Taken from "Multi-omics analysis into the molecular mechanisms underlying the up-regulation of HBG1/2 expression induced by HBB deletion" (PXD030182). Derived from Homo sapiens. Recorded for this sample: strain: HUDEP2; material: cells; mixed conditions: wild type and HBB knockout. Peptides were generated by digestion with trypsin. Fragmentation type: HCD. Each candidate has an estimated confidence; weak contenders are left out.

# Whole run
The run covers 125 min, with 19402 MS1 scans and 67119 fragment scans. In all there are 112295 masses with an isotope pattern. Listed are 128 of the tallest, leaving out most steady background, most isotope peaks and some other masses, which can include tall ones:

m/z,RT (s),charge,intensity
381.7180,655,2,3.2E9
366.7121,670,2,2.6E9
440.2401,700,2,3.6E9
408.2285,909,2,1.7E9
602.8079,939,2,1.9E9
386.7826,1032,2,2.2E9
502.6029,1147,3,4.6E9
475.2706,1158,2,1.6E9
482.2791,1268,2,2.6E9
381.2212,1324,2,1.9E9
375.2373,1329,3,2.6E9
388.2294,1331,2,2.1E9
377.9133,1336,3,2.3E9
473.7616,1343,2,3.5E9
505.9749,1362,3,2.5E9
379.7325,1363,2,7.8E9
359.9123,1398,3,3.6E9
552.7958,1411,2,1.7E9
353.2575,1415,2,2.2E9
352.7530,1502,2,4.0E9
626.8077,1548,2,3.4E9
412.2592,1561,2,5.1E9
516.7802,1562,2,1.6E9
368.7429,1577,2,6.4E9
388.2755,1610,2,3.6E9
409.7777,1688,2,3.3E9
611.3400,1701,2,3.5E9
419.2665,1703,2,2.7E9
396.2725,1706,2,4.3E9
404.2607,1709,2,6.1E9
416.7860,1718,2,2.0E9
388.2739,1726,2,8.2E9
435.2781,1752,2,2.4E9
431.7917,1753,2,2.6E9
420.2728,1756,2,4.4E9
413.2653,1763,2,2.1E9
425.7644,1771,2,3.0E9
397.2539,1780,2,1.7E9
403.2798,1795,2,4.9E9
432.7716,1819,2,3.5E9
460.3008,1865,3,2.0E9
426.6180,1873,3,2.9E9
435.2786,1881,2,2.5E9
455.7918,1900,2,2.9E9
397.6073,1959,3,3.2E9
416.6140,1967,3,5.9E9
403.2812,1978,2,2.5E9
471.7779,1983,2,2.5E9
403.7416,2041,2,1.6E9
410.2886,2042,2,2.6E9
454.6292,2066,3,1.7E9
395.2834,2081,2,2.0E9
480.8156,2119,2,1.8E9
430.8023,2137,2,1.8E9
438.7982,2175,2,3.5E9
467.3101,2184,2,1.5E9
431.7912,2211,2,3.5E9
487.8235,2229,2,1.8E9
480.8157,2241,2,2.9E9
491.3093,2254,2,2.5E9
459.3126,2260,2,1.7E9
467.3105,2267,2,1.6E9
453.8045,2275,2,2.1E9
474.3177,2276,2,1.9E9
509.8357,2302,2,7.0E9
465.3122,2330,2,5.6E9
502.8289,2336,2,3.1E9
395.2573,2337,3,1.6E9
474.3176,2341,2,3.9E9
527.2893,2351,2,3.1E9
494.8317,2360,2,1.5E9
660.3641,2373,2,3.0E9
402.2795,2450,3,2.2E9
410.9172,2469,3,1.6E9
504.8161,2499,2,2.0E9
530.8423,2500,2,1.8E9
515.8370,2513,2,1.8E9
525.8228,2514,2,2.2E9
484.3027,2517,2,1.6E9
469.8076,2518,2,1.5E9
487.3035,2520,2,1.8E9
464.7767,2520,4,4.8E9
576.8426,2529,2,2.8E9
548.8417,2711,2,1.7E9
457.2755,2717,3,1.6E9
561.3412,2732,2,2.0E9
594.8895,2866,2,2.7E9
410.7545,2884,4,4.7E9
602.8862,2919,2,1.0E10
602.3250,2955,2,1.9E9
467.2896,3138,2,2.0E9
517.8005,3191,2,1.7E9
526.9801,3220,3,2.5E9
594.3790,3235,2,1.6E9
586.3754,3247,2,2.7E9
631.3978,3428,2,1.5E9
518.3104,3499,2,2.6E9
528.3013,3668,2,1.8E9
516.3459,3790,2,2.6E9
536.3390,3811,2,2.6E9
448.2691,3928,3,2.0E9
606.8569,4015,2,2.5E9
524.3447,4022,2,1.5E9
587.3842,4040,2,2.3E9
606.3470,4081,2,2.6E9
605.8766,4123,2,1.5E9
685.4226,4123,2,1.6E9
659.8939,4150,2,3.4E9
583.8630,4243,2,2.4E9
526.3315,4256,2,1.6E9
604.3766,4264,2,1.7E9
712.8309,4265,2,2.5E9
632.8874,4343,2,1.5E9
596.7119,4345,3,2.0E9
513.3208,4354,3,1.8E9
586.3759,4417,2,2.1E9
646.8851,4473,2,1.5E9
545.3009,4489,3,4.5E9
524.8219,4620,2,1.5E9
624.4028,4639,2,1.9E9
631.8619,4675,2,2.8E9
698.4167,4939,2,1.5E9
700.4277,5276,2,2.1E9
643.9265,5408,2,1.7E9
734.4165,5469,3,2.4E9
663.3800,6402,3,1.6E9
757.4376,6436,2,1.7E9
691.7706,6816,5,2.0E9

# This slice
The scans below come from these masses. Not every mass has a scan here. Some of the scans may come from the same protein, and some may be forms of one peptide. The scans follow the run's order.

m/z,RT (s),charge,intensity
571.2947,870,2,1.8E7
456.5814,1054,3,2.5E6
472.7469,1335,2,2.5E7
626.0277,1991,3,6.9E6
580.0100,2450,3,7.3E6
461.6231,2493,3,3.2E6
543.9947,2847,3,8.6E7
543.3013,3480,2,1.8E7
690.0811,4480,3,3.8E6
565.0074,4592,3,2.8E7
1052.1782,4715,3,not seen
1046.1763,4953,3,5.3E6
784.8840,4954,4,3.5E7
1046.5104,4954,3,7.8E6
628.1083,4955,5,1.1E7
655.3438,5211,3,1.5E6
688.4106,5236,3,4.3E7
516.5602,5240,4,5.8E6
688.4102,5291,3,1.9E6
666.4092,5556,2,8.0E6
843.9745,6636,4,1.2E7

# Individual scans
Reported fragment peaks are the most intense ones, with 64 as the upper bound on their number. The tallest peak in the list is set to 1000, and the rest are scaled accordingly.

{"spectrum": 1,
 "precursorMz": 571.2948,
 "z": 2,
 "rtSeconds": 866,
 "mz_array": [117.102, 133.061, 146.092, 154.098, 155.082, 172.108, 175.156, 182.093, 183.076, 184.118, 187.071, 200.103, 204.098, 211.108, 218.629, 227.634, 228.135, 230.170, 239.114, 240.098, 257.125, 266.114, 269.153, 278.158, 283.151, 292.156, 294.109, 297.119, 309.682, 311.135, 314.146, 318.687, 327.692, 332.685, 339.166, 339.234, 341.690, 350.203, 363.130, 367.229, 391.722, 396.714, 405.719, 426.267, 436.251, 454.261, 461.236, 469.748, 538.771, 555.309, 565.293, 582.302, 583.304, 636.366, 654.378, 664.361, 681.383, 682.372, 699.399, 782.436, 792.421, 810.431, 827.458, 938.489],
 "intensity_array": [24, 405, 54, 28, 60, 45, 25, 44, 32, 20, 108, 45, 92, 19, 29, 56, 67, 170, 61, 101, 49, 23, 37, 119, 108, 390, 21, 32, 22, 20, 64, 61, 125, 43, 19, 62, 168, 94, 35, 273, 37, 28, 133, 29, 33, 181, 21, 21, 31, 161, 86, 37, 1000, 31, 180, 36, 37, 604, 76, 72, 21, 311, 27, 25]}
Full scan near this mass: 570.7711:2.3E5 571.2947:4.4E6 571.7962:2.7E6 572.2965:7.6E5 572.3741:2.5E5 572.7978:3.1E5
Matches: {"(tmt)-HSEVQQAN": "almost certain"}
Fragment matches: 133.061 -> y1, 172.108 -> int(QA-CO), 187.071 -> y2-NH3, 200.103 -> int(QA), 204.098 -> y2, 228.135 -> int(VQ), 230.170 -> cleaved tag, 257.125 -> int(QQ), 314.146 -> y3-H2O, 332.685 -> b4-H2O(2+), 339.234 -> a1, 341.690 -> b4(2+), 367.229 -> b1, 396.714 -> b5-H2O(2+), 405.719 -> b5(2+), 426.267 -> a2, 436.251 -> b2-H2O, 454.261 -> b2, 461.236 -> b6-NH3(2+), 469.748 -> b6(2+), 555.309 -> a3, 565.293 -> b3-H2O, 583.304 -> b3, 654.378 -> a4, 664.361 -> b4-H2O, 682.372 -> b4, 782.436 -> a5, 792.421 -> b5-H2O, 810.431 -> b5, 938.489 -> b6

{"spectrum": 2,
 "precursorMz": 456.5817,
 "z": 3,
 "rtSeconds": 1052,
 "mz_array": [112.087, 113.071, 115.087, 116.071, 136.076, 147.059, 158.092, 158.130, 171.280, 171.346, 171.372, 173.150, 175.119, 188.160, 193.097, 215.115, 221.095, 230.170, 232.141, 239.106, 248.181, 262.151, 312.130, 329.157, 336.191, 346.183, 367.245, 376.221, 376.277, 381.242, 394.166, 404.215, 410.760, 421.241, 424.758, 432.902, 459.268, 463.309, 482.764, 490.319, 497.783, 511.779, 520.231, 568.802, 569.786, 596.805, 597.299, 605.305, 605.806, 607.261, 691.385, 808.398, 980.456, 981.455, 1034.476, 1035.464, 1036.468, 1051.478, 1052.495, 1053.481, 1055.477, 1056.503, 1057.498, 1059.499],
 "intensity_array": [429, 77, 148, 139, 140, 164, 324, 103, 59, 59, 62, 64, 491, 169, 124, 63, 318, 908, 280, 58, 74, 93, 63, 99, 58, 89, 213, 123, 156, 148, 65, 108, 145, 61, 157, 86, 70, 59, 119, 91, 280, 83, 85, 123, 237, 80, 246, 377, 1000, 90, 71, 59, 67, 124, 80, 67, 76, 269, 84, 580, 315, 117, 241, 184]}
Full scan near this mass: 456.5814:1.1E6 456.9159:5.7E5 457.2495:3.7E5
Matches: {"[+229.1629]-C[+71.0371]K[+229.1629]SC[+71.0371]NGR": "highly likely"}
Fragment matches: 112.087 -> immonium R-NH3, 158.092 -> y1-NH3, 175.119 -> y1, 215.115 -> y2-NH3, 230.170 -> cleaved tag, 232.141 -> y2, 329.157 -> y3-NH3, 346.183 -> y3, 376.221 -> a1, 381.242 -> b2(2+), 404.215 -> b1, 424.758 -> b3(2+), 482.764 -> y6(2+), 511.779 -> b4(2+), 520.231 -> y4, 568.802 -> b5(2+), 607.261 -> y5

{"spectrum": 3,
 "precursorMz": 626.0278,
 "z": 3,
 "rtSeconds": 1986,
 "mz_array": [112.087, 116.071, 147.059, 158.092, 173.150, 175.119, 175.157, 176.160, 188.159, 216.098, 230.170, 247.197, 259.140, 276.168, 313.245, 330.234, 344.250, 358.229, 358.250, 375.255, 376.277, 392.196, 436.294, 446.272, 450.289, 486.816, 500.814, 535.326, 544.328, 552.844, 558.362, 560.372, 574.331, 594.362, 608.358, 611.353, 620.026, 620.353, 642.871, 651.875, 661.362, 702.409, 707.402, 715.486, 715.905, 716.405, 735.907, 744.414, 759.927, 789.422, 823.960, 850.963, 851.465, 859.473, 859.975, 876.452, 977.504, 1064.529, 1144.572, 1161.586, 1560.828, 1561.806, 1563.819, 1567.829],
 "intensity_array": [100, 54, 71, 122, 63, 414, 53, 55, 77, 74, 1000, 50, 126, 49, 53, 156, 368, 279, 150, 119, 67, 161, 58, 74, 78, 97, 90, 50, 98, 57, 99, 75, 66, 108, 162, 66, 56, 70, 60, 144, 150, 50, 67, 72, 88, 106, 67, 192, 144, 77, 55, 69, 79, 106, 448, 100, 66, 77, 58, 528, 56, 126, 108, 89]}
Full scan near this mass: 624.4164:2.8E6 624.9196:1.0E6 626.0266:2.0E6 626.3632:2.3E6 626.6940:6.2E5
Matches: {"(tmt)-QK(tmt)PSTSQSQGLTR": "almost certain"}
Fragment matches: 112.087 -> immonium R-NH3, 158.092 -> y1-NH3, 175.119 -> y1, 216.098 -> int(SQ), 230.170 -> cleaved tag, 259.140 -> y2-NH3, 276.168 -> y2, 330.234 -> a1, 358.229 -> b1, 358.250 -> b2(2+), 446.272 -> y4, 450.289 -> b4(2+), 500.814 -> b5(2+), 535.326 -> b6-H2O(2+), 544.328 -> b6(2+), 574.331 -> y5, 608.358 -> b7(2+), 620.026 -> precursor-H2O(3+), 620.353 -> precursor-NH3(3+), 642.871 -> b8-H2O(2+), 651.875 -> b8(2+), 661.362 -> y6, 715.486 -> b2, 715.905 -> b9(2+), 716.405 -> b9(2+) M+1, 735.907 -> b10-NH3(2+), 744.414 -> b10(2+), 759.927 -> y12(2+), 789.422 -> y7, 876.452 -> y8, 977.504 -> y9, 1064.529 -> y10, 1161.586 -> y11

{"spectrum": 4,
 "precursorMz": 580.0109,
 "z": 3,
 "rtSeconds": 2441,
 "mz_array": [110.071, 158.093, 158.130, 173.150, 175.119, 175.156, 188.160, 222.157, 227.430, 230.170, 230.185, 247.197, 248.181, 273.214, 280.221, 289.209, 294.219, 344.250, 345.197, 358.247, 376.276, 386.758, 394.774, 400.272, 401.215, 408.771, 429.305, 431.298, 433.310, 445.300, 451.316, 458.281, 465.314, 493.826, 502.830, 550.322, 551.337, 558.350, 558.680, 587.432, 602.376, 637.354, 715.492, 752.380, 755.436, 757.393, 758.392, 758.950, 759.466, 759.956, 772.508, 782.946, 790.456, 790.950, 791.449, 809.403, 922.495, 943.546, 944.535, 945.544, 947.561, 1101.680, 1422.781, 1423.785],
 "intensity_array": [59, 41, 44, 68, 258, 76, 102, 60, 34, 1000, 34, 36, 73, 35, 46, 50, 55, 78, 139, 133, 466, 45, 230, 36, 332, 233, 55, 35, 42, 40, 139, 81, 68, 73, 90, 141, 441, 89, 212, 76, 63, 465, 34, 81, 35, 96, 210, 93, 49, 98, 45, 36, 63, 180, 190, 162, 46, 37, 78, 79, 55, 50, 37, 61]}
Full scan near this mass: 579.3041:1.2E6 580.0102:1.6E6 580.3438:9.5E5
Matches: {"[+229.1629]-K[+229.1629]QTIGN[+0.9840]SC[+71.0371]K[+229.1629]": "highly likely"}
Fragment matches: 230.170 -> cleaved tag, 294.219 -> b1(2+), 358.247 -> b2(2+), 376.276 -> y1, 408.771 -> b3(2+), 465.314 -> b4(2+), 493.826 -> b5(2+), 550.322 -> y2, 551.337 -> b6(2+), 587.432 -> b1, 637.354 -> y3, 715.492 -> b2, 752.380 -> y4, 809.403 -> y5, 922.495 -> y6, 1101.680 -> b6

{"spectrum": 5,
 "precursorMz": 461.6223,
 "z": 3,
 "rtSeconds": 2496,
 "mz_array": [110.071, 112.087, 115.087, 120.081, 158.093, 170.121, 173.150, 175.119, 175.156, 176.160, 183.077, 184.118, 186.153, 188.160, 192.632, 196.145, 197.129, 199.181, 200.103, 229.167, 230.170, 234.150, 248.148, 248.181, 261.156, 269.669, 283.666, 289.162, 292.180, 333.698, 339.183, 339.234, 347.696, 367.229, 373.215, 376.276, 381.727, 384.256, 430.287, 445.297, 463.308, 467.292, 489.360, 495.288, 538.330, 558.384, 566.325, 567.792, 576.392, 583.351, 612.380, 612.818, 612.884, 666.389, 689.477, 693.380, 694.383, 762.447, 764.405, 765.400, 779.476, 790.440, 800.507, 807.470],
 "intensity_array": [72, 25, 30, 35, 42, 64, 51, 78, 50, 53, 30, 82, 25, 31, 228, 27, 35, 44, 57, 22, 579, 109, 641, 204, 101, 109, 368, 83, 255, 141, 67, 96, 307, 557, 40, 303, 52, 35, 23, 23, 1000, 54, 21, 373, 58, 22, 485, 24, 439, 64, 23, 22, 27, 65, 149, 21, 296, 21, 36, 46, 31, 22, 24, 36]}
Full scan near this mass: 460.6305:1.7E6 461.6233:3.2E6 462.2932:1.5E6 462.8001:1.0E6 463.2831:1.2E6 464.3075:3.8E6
Matches: {"(tmt)-HQAQLISK(tmt)": "almost certain"}
Fragment matches: 110.071 -> immonium H, 184.118 -> b1(2+), 200.103 -> int(QA), 230.170 -> cleaved tag, 248.148 -> b2(2+), 283.666 -> b3(2+), 339.183 -> b4-NH3(2+), 339.234 -> a1, 347.696 -> b4(2+), 367.229 -> b1, 376.276 -> y1, 445.297 -> y2-H2O, 463.308 -> y2, 467.292 -> a2, 495.288 -> b2, 538.330 -> a3, 558.384 -> y3-H2O, 566.325 -> b3, 576.392 -> y3, 666.389 -> a4, 689.477 -> y4, 694.383 -> b4, 779.476 -> a5, 790.440 -> b5-NH3, 800.507 -> y5-NH3, 807.470 -> b5

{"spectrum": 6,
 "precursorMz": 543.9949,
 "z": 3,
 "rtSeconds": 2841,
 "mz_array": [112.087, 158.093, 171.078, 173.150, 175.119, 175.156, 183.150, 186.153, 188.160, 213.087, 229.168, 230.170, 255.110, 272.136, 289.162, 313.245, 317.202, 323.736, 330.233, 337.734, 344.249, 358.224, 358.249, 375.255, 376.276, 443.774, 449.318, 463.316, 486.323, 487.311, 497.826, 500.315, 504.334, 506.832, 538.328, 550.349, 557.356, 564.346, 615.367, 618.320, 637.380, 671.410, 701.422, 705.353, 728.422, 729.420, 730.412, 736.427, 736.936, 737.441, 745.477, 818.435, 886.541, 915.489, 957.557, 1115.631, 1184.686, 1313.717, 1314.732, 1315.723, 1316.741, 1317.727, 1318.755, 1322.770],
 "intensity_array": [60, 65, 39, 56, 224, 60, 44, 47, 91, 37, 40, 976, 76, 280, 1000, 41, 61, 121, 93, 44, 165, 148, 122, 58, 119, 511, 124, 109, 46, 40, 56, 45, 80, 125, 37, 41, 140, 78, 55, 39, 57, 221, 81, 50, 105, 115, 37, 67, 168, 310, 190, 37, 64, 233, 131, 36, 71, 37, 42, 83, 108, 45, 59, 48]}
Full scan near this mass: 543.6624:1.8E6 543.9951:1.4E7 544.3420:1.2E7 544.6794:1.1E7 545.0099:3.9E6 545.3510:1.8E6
Matches: {"(tmt)-QK(tmt)PISTLDNR": "almost certain"}
Fragment matches: 112.087 -> immonium R-NH3, 158.093 -> y1-NH3, 175.119 -> y1, 230.170 -> cleaved tag, 272.136 -> y2-NH3, 289.162 -> y2, 330.233 -> a1, 358.249 -> b2(2+), 463.316 -> b4(2+), 497.826 -> b5-H2O(2+), 506.832 -> b5(2+), 557.356 -> b6(2+), 618.320 -> y5, 671.410 -> b8(2+), 705.353 -> y6, 818.435 -> y7, 915.489 -> y8

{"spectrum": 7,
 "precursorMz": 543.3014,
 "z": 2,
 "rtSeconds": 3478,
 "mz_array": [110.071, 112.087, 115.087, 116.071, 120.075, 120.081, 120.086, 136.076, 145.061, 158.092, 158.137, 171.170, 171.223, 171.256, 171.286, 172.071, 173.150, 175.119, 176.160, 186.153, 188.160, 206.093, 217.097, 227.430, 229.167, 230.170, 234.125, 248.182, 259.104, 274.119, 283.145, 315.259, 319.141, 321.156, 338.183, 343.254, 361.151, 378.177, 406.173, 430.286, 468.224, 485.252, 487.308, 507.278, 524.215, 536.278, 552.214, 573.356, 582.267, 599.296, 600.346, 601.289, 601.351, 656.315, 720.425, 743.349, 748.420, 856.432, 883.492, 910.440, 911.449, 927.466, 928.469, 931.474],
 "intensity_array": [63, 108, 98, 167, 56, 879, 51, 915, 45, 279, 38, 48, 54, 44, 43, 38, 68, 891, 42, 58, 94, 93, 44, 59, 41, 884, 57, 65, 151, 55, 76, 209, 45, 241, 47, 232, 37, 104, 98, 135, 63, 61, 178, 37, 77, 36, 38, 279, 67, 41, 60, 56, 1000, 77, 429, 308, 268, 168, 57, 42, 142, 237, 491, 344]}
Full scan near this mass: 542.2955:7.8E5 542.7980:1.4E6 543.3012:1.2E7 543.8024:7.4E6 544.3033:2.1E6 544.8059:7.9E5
Matches: {"(tmt)-ISGNFYR": "almost certain"}
Fragment matches: 112.087 -> immonium R-NH3, 120.081 -> immonium F, 136.076 -> immonium Y, 145.061 -> int(SG), 158.092 -> y1-NH3, 172.071 -> int(GN), 175.119 -> y1, 230.170 -> cleaved tag, 259.104 -> int(SGN), 315.259 -> a1, 319.141 -> int(GNF), 321.156 -> y2-NH3, 338.183 -> y2, 343.254 -> b1, 406.173 -> int(SGNF), 430.286 -> b2, 468.224 -> y3-NH3, 485.252 -> y3, 487.308 -> b3, 573.356 -> a4, 582.267 -> y4-NH3, 599.296 -> y4, 601.351 -> b4, 656.315 -> y5, 720.425 -> a5, 743.349 -> y6, 748.420 -> b5

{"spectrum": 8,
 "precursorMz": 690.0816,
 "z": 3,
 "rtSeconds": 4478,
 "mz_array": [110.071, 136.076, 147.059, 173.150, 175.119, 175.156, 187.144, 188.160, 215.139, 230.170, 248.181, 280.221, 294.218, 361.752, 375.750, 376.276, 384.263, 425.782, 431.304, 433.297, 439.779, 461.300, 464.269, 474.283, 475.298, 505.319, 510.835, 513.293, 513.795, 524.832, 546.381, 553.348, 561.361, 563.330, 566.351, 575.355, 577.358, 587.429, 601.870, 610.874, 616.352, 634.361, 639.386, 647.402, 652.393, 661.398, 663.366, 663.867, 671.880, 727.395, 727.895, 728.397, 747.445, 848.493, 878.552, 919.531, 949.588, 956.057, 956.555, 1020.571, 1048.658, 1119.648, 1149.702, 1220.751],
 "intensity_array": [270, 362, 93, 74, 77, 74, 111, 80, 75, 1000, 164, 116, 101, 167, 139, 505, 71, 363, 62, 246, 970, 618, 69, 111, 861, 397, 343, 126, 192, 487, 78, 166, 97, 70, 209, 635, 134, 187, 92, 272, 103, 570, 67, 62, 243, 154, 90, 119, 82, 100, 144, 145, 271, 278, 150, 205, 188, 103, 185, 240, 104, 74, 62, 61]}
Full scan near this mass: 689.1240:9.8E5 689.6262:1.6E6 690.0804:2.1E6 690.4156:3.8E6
Matches: {"(tmt)-K(tmt)YQAVTATLEEK(tmt)": "almost certain"}
Fragment matches: 136.076 -> immonium Y, 187.144 -> int(TL-CO), 215.139 -> int(TL), 230.170 -> cleaved tag, 294.218 -> b1(2+), 375.750 -> b2(2+), 376.276 -> y1, 439.779 -> b3(2+), 475.298 -> b4(2+), 505.319 -> y2, 524.832 -> b5(2+), 566.351 -> b6-H2O(2+), 575.355 -> b6(2+), 587.429 -> b1, 601.870 -> b7-H2O(2+), 610.874 -> b7(2+), 616.352 -> y3-H2O, 634.361 -> y3, 652.393 -> b8-H2O(2+), 661.398 -> b8(2+), 747.445 -> y4, 848.493 -> y5, 878.552 -> b3, 919.531 -> y6, 949.588 -> b4, 1020.571 -> y7, 1048.658 -> b5, 1119.648 -> y8, 1149.702 -> b6, 1220.751 -> b7

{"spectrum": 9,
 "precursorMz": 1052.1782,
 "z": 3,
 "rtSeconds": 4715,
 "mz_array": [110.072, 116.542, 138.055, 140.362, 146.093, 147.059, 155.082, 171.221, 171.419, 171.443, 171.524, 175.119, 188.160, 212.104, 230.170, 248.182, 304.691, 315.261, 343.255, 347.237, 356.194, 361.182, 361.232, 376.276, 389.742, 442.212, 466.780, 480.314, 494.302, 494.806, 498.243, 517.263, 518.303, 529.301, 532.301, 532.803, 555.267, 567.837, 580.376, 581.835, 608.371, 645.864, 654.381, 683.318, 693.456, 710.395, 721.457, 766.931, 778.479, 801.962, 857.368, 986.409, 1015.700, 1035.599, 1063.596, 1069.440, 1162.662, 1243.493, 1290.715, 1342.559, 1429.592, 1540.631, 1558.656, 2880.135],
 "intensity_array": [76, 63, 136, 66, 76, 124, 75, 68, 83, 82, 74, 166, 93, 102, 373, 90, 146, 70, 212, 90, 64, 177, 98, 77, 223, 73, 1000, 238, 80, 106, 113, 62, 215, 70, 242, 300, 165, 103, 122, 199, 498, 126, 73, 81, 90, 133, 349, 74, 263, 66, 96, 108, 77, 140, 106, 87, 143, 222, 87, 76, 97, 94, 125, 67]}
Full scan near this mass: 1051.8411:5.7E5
Matches: {"[+229.1629]-IHQIGPGMVQQIQSVC[+71.0371]M[+15.9949]EC[+71.0371]QGHGER picked at isotope +2": "more likely than not", "[+229.1629]-IHQIGPGMVQQ[+0.9840]IQSVC[+71.0371]M[+15.9949]EC[+71.0371]QGHGER picked at isotope +1": "less likely"}
Either deamidation, or the instrument picked a heavier isotope.
Fragment matches (top candidate): 110.072 -> immonium H, 155.082 -> int(GP), 175.119 -> y1, 212.104 -> int(GPG), 230.170 -> cleaved tag, 304.691 -> b3(2+), 315.261 -> a1, 343.255 -> b1, 356.194 -> int(VQQ), 361.182 -> y3, 361.232 -> b4(2+), 389.742 -> b5(2+), 466.780 -> b7(2+), 480.314 -> b2, 498.243 -> y4, 532.301 -> b8(2+), 532.803 -> b8(2+) M+1, 555.267 -> y5, 580.376 -> a3, 581.835 -> b9(2+), 608.371 -> b3, 645.864 -> b10(2+), 683.318 -> y6, 721.457 -> b4, 778.479 -> b5, 857.368 -> y7, 986.409 -> y8, 1035.599 -> a8, 1063.596 -> b8, 1162.662 -> b9, 1243.493 -> y10-CH4SO, 1290.715 -> b10, 1342.559 -> y11-CH4SO, 1429.592 -> y12-CH4SO

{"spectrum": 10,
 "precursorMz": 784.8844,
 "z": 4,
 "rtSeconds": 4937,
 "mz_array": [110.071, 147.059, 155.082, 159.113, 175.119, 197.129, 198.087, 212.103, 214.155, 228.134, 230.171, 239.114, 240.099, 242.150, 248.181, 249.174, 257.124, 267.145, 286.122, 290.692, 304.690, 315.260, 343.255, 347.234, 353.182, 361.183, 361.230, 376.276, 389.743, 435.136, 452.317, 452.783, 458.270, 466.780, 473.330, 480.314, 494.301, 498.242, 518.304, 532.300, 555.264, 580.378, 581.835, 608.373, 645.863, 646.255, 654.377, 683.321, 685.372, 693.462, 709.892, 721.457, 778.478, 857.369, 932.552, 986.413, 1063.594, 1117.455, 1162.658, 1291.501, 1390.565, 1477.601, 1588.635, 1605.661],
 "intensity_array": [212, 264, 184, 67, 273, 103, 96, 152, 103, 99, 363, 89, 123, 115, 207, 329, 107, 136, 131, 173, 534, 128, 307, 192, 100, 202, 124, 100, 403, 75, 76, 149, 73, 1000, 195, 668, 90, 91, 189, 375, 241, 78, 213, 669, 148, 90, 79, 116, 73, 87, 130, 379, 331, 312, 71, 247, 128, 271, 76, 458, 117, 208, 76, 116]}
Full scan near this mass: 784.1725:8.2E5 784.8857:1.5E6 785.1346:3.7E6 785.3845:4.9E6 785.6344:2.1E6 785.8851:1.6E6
Matches: {"[+229.1629]-IHQIGPGMVQQIQSVC[+71.0371]MEC[+71.0371]QGHGER": "highly likely"}
Fragment matches: 110.071 -> immonium H, 155.082 -> int(GP), 175.119 -> y1, 212.103 -> int(GPG), 214.155 -> int(QI-CO), 228.134 -> int(VQ), 230.171 -> cleaved tag, 242.150 -> int(QI), 257.124 -> int(QQ), 286.122 -> int(PGM), 304.690 -> b3(2+), 315.260 -> a1, 343.255 -> b1, 361.183 -> y3, 361.230 -> b4(2+), 389.743 -> b5(2+), 435.136 -> int(C[+71.0371]ME), 452.317 -> a2, 458.270 -> b7-NH3(2+), 466.780 -> b7(2+), 480.314 -> b2, 498.242 -> y4, 532.300 -> b8(2+), 555.264 -> y5, 580.378 -> a3, 581.835 -> b9(2+), 608.373 -> b3, 645.863 -> b10(2+), 646.255 -> y10(2+), 683.321 -> y6, 693.462 -> a4, 709.892 -> b11(2+), 721.457 -> b4, 778.478 -> b5, 857.369 -> y7, 932.552 -> b7, 986.413 -> y8, 1063.594 -> b8, 1117.455 -> y9, 1162.658 -> b9, 1291.501 -> y10, 1390.565 -> y11, 1477.601 -> y12, 1588.635 -> y13-NH3, 1605.661 -> y13

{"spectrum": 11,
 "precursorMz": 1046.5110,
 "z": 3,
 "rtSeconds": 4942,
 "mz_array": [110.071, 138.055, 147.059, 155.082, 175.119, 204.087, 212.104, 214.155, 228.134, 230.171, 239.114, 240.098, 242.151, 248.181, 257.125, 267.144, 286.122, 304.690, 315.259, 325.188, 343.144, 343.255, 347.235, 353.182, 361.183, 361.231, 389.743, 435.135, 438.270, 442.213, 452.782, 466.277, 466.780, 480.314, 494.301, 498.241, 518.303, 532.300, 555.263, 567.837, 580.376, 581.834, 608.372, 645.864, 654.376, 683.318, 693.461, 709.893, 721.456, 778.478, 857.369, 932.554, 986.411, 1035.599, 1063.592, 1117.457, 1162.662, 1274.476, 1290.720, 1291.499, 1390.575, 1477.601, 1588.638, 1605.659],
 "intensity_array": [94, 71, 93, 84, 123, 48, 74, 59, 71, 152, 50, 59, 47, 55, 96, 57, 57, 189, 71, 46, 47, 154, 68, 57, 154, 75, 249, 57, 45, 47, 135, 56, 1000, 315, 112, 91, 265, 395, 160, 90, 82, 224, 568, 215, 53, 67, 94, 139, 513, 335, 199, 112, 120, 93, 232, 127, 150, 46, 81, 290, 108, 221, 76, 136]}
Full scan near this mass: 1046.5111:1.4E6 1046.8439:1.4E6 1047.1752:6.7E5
Matches: {"[+229.1629]-IHQIGPGMVQQIQSVC[+71.0371]MEC[+71.0371]QGHGER picked at isotope +1": "highly likely"}
Fragment matches: 110.071 -> immonium H, 155.082 -> int(GP), 175.119 -> y1, 212.104 -> int(GPG), 214.155 -> int(QI-CO), 228.134 -> int(VQ), 230.171 -> cleaved tag, 242.151 -> int(QI), 257.125 -> int(QQ), 286.122 -> int(PGM), 304.690 -> b3(2+), 315.259 -> a1, 325.188 -> int(IGPG), 343.144 -> int(GPGM), 343.255 -> b1, 361.183 -> y3, 361.231 -> b4(2+), 389.743 -> b5(2+), 435.135 -> int(C[+71.0371]ME), 438.270 -> b6(2+), 466.780 -> b7(2+), 480.314 -> b2, 498.241 -> y4, 532.300 -> b8(2+), 555.263 -> y5, 580.376 -> a3, 581.834 -> b9(2+), 608.372 -> b3, 645.864 -> b10(2+), 683.318 -> y6, 693.461 -> a4, 709.893 -> b11(2+), 721.456 -> b4, 778.478 -> b5, 857.369 -> y7, 932.554 -> b7, 986.411 -> y8, 1035.599 -> a8, 1063.592 -> b8, 1117.457 -> y9, 1162.662 -> b9, 1274.476 -> y10-NH3, 1290.720 -> b10, 1291.499 -> y10, 1390.575 -> y11, 1477.601 -> y12, 1588.638 -> y13-NH3, 1605.659 -> y13

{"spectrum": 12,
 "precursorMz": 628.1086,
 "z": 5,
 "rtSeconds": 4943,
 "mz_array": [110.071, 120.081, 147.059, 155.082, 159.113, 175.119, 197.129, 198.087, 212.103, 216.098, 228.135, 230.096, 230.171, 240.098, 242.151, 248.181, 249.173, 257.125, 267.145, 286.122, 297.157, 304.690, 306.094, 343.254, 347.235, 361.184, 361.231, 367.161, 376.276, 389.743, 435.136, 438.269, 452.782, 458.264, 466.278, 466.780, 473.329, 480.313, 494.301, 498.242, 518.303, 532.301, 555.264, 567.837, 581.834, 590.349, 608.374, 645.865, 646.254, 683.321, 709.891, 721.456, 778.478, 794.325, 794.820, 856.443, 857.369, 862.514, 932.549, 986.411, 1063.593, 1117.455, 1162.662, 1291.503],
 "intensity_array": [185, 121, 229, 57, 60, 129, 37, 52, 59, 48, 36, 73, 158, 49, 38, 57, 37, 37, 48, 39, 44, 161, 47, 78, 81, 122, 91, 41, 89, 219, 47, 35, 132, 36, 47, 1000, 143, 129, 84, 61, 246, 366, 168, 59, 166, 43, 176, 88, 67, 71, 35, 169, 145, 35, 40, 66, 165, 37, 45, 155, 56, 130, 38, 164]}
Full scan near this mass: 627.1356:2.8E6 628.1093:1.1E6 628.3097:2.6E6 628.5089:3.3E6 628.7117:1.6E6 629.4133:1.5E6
Same neutral mass as scan 10, in a different charge state and at about the same time. The peaks in common include that scan's y4, y5, y6, y7, y8, y9, y10 and y10(2+).
Matches: {"[+229.1629]-IHQIGPGMVQQIQSVC[+71.0371]MEC[+71.0371]QGHGER": "highly likely"}
Fragment matches: 110.071 -> immonium H, 155.082 -> int(GP), 175.119 -> y1, 198.087 -> int(QS-H2O), 212.103 -> int(GPG), 216.098 -> int(QS), 228.135 -> int(VQ), 230.171 -> cleaved tag, 242.151 -> int(QI), 257.125 -> int(QQ), 286.122 -> int(PGM), 304.690 -> b3(2+), 306.094 -> int(C[+71.0371]M), 343.254 -> b1, 361.184 -> y3, 361.231 -> b4(2+), 389.743 -> b5(2+), 435.136 -> int(C[+71.0371]ME), 438.269 -> b6(2+), 458.264 -> b7-NH3(2+), 466.780 -> b7(2+), 480.313 -> b2, 498.242 -> y4, 532.301 -> b8(2+), 555.264 -> y5, 581.834 -> b9(2+), 608.374 -> b3, 645.865 -> b10(2+), 646.254 -> y10(2+), 683.321 -> y6, 709.891 -> b11(2+), 721.456 -> b4, 778.478 -> b5, 794.325 -> y13-H2O(2+), 794.820 -> y13-NH3(2+), 857.369 -> y7, 932.549 -> b7, 986.411 -> y8, 1063.593 -> b8, 1117.455 -> y9, 1162.662 -> b9, 1291.503 -> y10

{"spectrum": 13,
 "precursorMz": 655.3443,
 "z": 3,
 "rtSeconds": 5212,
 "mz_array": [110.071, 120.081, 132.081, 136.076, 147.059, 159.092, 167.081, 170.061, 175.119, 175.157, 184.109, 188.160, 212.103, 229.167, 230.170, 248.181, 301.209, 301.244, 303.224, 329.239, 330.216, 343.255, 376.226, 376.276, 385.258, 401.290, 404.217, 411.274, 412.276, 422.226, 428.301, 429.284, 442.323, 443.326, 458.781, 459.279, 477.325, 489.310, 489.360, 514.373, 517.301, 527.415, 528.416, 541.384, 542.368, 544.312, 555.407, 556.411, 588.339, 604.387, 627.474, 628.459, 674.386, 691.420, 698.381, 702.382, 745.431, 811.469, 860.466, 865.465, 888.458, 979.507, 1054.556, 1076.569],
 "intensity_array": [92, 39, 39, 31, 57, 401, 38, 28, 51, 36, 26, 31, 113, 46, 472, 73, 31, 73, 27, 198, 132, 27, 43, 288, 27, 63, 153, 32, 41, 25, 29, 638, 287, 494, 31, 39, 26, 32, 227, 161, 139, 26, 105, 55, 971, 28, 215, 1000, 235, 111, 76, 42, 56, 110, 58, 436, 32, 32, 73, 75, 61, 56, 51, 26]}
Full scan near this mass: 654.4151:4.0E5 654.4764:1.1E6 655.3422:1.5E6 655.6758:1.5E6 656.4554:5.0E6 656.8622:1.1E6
Matches: {"[+229.1629]-C[+71.0371]LANWPNC[+71.0371]SDLK[+229.1629]": "highly likely"}
Fragment matches: 159.092 -> immonium W, 230.170 -> cleaved tag, 376.226 -> a1, 376.276 -> y1, 404.217 -> b1, 489.310 -> a2, 489.360 -> y2, 517.301 -> b2, 588.339 -> b3, 604.387 -> y3, 674.386 -> y4-NH3, 691.420 -> y4, 702.382 -> b4, 860.466 -> a5, 865.465 -> y5, 888.458 -> b5, 979.507 -> y6, 1076.569 -> y7

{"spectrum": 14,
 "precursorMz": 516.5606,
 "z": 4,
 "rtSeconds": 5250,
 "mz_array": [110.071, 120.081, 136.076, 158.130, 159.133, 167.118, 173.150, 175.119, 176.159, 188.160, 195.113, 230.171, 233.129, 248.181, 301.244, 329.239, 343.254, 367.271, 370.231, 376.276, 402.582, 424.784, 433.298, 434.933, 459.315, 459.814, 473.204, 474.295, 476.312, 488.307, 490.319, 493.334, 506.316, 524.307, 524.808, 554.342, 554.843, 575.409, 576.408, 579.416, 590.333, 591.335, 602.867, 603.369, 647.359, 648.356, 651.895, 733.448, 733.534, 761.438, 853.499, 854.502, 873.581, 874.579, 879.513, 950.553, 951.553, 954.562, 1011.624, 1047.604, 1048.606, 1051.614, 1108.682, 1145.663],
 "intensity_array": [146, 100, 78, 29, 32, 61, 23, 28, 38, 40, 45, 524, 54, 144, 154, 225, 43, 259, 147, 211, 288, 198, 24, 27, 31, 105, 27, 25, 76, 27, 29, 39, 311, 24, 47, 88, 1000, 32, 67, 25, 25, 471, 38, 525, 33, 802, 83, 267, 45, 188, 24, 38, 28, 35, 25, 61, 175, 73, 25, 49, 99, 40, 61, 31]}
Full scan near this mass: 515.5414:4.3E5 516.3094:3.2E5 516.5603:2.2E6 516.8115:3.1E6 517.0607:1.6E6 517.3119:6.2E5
Matches: {"(tmt)-VFDGIPPPYDK(tmt)K(tmt)": "almost certain"}
Fragment matches: 120.081 -> immonium F, 136.076 -> immonium Y, 167.118 -> int(PP-CO), 195.113 -> int(PP), 230.171 -> cleaved tag, 301.244 -> a1, 329.239 -> b1, 367.271 -> y2(2+), 370.231 -> y5(3+), 376.276 -> y1, 402.582 -> y6(3+), 424.784 -> y3(2+), 434.933 -> y7(3+), 473.204 -> int(PPYD), 476.312 -> b2, 506.316 -> y4(2+), 554.843 -> y5(2+), 591.335 -> b3, 603.369 -> y6(2+), 648.356 -> b4, 651.895 -> y7(2+), 733.448 -> a5, 733.534 -> y2, 761.438 -> b5, 1011.624 -> y4, 1108.682 -> y5

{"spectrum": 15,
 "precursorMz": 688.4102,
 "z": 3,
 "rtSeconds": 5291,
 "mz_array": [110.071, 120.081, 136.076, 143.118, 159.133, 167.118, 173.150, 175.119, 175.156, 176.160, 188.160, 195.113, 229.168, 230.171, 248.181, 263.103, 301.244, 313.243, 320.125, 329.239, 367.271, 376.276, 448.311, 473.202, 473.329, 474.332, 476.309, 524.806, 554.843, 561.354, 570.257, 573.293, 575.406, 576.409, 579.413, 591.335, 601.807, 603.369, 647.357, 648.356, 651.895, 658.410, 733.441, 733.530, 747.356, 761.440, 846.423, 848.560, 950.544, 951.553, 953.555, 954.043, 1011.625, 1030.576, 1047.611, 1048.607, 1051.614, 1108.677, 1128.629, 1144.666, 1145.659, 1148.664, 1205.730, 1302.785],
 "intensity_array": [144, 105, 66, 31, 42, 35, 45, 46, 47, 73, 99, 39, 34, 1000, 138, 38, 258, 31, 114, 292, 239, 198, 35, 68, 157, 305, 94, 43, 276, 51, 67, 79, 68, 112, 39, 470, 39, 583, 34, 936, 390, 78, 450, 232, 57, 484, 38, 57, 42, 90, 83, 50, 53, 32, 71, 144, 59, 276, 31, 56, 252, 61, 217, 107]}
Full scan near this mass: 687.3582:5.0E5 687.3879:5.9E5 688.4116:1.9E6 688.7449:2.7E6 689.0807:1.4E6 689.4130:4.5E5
The same neutral mass as scan 14, in a different charge state. Shared peaks include that scan's y1, y2, y2(2+), y4, y5, y5(2+), y6(2+) and y7(2+).
Matches: {"(tmt)-VFDGIPPPYDK(tmt)K(tmt)": "almost certain"}
Fragment matches: 120.081 -> immonium F, 136.076 -> immonium Y, 167.118 -> int(PP-CO), 195.113 -> int(PP), 230.171 -> cleaved tag, 263.103 -> int(FD), 301.244 -> a1, 320.125 -> int(FDG), 329.239 -> b1, 367.271 -> y2(2+), 376.276 -> y1, 448.311 -> a2, 473.202 -> int(PPYD), 476.309 -> b2, 554.843 -> y5(2+), 570.257 -> int(PPPYD), 591.335 -> b3, 603.369 -> y6(2+), 648.356 -> b4, 651.895 -> y7(2+), 733.441 -> a5, 733.530 -> y2, 761.440 -> b5, 848.560 -> y3, 1011.625 -> y4, 1108.677 -> y5, 1205.730 -> y6, 1302.785 -> y7

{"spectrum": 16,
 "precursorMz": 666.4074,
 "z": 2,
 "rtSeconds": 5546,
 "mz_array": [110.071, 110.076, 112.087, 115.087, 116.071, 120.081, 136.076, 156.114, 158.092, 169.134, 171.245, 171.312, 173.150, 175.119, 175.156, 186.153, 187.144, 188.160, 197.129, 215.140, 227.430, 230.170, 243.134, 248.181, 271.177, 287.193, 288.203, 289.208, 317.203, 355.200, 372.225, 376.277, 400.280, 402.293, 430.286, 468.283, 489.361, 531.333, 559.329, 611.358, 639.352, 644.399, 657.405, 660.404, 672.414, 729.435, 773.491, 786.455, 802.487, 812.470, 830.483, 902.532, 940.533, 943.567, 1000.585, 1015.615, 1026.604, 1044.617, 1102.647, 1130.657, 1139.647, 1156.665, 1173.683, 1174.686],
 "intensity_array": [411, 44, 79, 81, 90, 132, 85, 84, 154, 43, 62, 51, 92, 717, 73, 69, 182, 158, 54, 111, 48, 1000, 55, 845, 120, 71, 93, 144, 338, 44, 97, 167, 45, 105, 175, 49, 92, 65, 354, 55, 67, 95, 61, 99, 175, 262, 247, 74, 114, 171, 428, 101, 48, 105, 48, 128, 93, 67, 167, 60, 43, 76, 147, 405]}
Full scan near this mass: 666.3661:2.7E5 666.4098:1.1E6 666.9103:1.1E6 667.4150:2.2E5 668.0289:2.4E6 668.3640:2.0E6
Matches: {"(tmt)-SIELGTLTIR": "almost certain"}
Fragment matches: 112.087 -> immonium R-NH3, 158.092 -> y1-NH3, 175.119 -> y1, 187.144 -> int(TL-CO), 197.129 -> int(TL-H2O), 215.140 -> int(TL), 230.170 -> cleaved tag, 243.134 -> int(IE), 271.177 -> y2-NH3, 288.203 -> y2, 289.208 -> a1, 317.203 -> b1, 372.225 -> y3-NH3, 402.293 -> a2, 430.286 -> b2, 531.333 -> a3, 559.329 -> b3, 657.405 -> precursor-H2O(2+), 660.404 -> y6, 672.414 -> b4, 729.435 -> b5, 773.491 -> y7, 802.487 -> a6, 812.470 -> b6-H2O, 830.483 -> b6, 902.532 -> y8, 943.567 -> b7, 1015.615 -> y9, 1026.604 -> b8-H2O, 1044.617 -> b8

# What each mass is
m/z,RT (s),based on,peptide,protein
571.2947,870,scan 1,(tmt)-HSEVQQAN,COPB2
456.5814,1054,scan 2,[+229.1629]-C[+71.0371]K[+229.1629]SC[+71.0371]NGR,DNAJA1
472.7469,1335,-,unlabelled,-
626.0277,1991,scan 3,(tmt)-QK(tmt)PSTSQSQGLTR,ZFYVE19
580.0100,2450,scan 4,[+229.1629]-K[+229.1629]QTIGN[+0.9840]SC[+71.0371]K[+229.1629],EIF5
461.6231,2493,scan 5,(tmt)-HQAQLISK(tmt),EIF5
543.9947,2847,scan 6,(tmt)-QK(tmt)PISTLDNR,DNAJA1
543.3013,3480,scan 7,(tmt)-ISGNFYR,RPL13A
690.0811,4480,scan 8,(tmt)-K(tmt)YQAVTATLEEK(tmt),RPL13A (or a close relative)
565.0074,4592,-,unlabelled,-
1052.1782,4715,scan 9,[+229.1629]-IHQIGPGMVQQIQSVC[+71.0371]M[+15.9949]EC[+71.0371]QGHGER picked at isotope +2 (uncertain),DNAJA1
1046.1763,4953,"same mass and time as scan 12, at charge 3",[+229.1629]-IHQIGPGMVQQIQSVC[+71.0371]MEC[+71.0371]QGHGER,DNAJA1
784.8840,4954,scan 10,[+229.1629]-IHQIGPGMVQQIQSVC[+71.0371]MEC[+71.0371]QGHGER,DNAJA1
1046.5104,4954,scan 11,[+229.1629]-IHQIGPGMVQQIQSVC[+71.0371]MEC[+71.0371]QGHGER picked at isotope +1,DNAJA1
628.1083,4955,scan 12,[+229.1629]-IHQIGPGMVQQIQSVC[+71.0371]MEC[+71.0371]QGHGER,DNAJA1
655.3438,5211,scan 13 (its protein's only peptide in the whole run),[+229.1629]-C[+71.0371]LANWPNC[+71.0371]SDLK[+229.1629],DEPDC1B (rests on one peptide)
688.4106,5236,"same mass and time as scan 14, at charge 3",(tmt)-VFDGIPPPYDK(tmt)K(tmt),RPL13A (or a close relative)
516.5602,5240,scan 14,(tmt)-VFDGIPPPYDK(tmt)K(tmt),RPL13A (or a close relative)
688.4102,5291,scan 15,(tmt)-VFDGIPPPYDK(tmt)K(tmt),RPL13A (or a close relative)
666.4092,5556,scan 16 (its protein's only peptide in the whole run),(tmt)-SIELGTLTIR,IFT122 (rests on one peptide)
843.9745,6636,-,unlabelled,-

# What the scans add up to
- Scans 2, 6, 9, 10, 11 and 12: 3 peptides of DnaJ homolog subfamily A member 1 (DNAJA1, P31689). These scans cover residues 162-186, 193-199 and 274-283 of its 397 residues.
- Scans 4 and 5: 2 peptides of Eukaryotic translation initiation factor 5 (EIF5, P55010). These scans cover residues 115-123 and 325-332 of its 431 residues.
- Scans 7, 8, 14 and 15: 3 peptides of Large ribosomal subunit protein uL13 (RPL13A, P40429). These scans cover residues 43-49, 104-115 and 148-159 of its 203 residues. 2 of the peptides could also come from a close relative.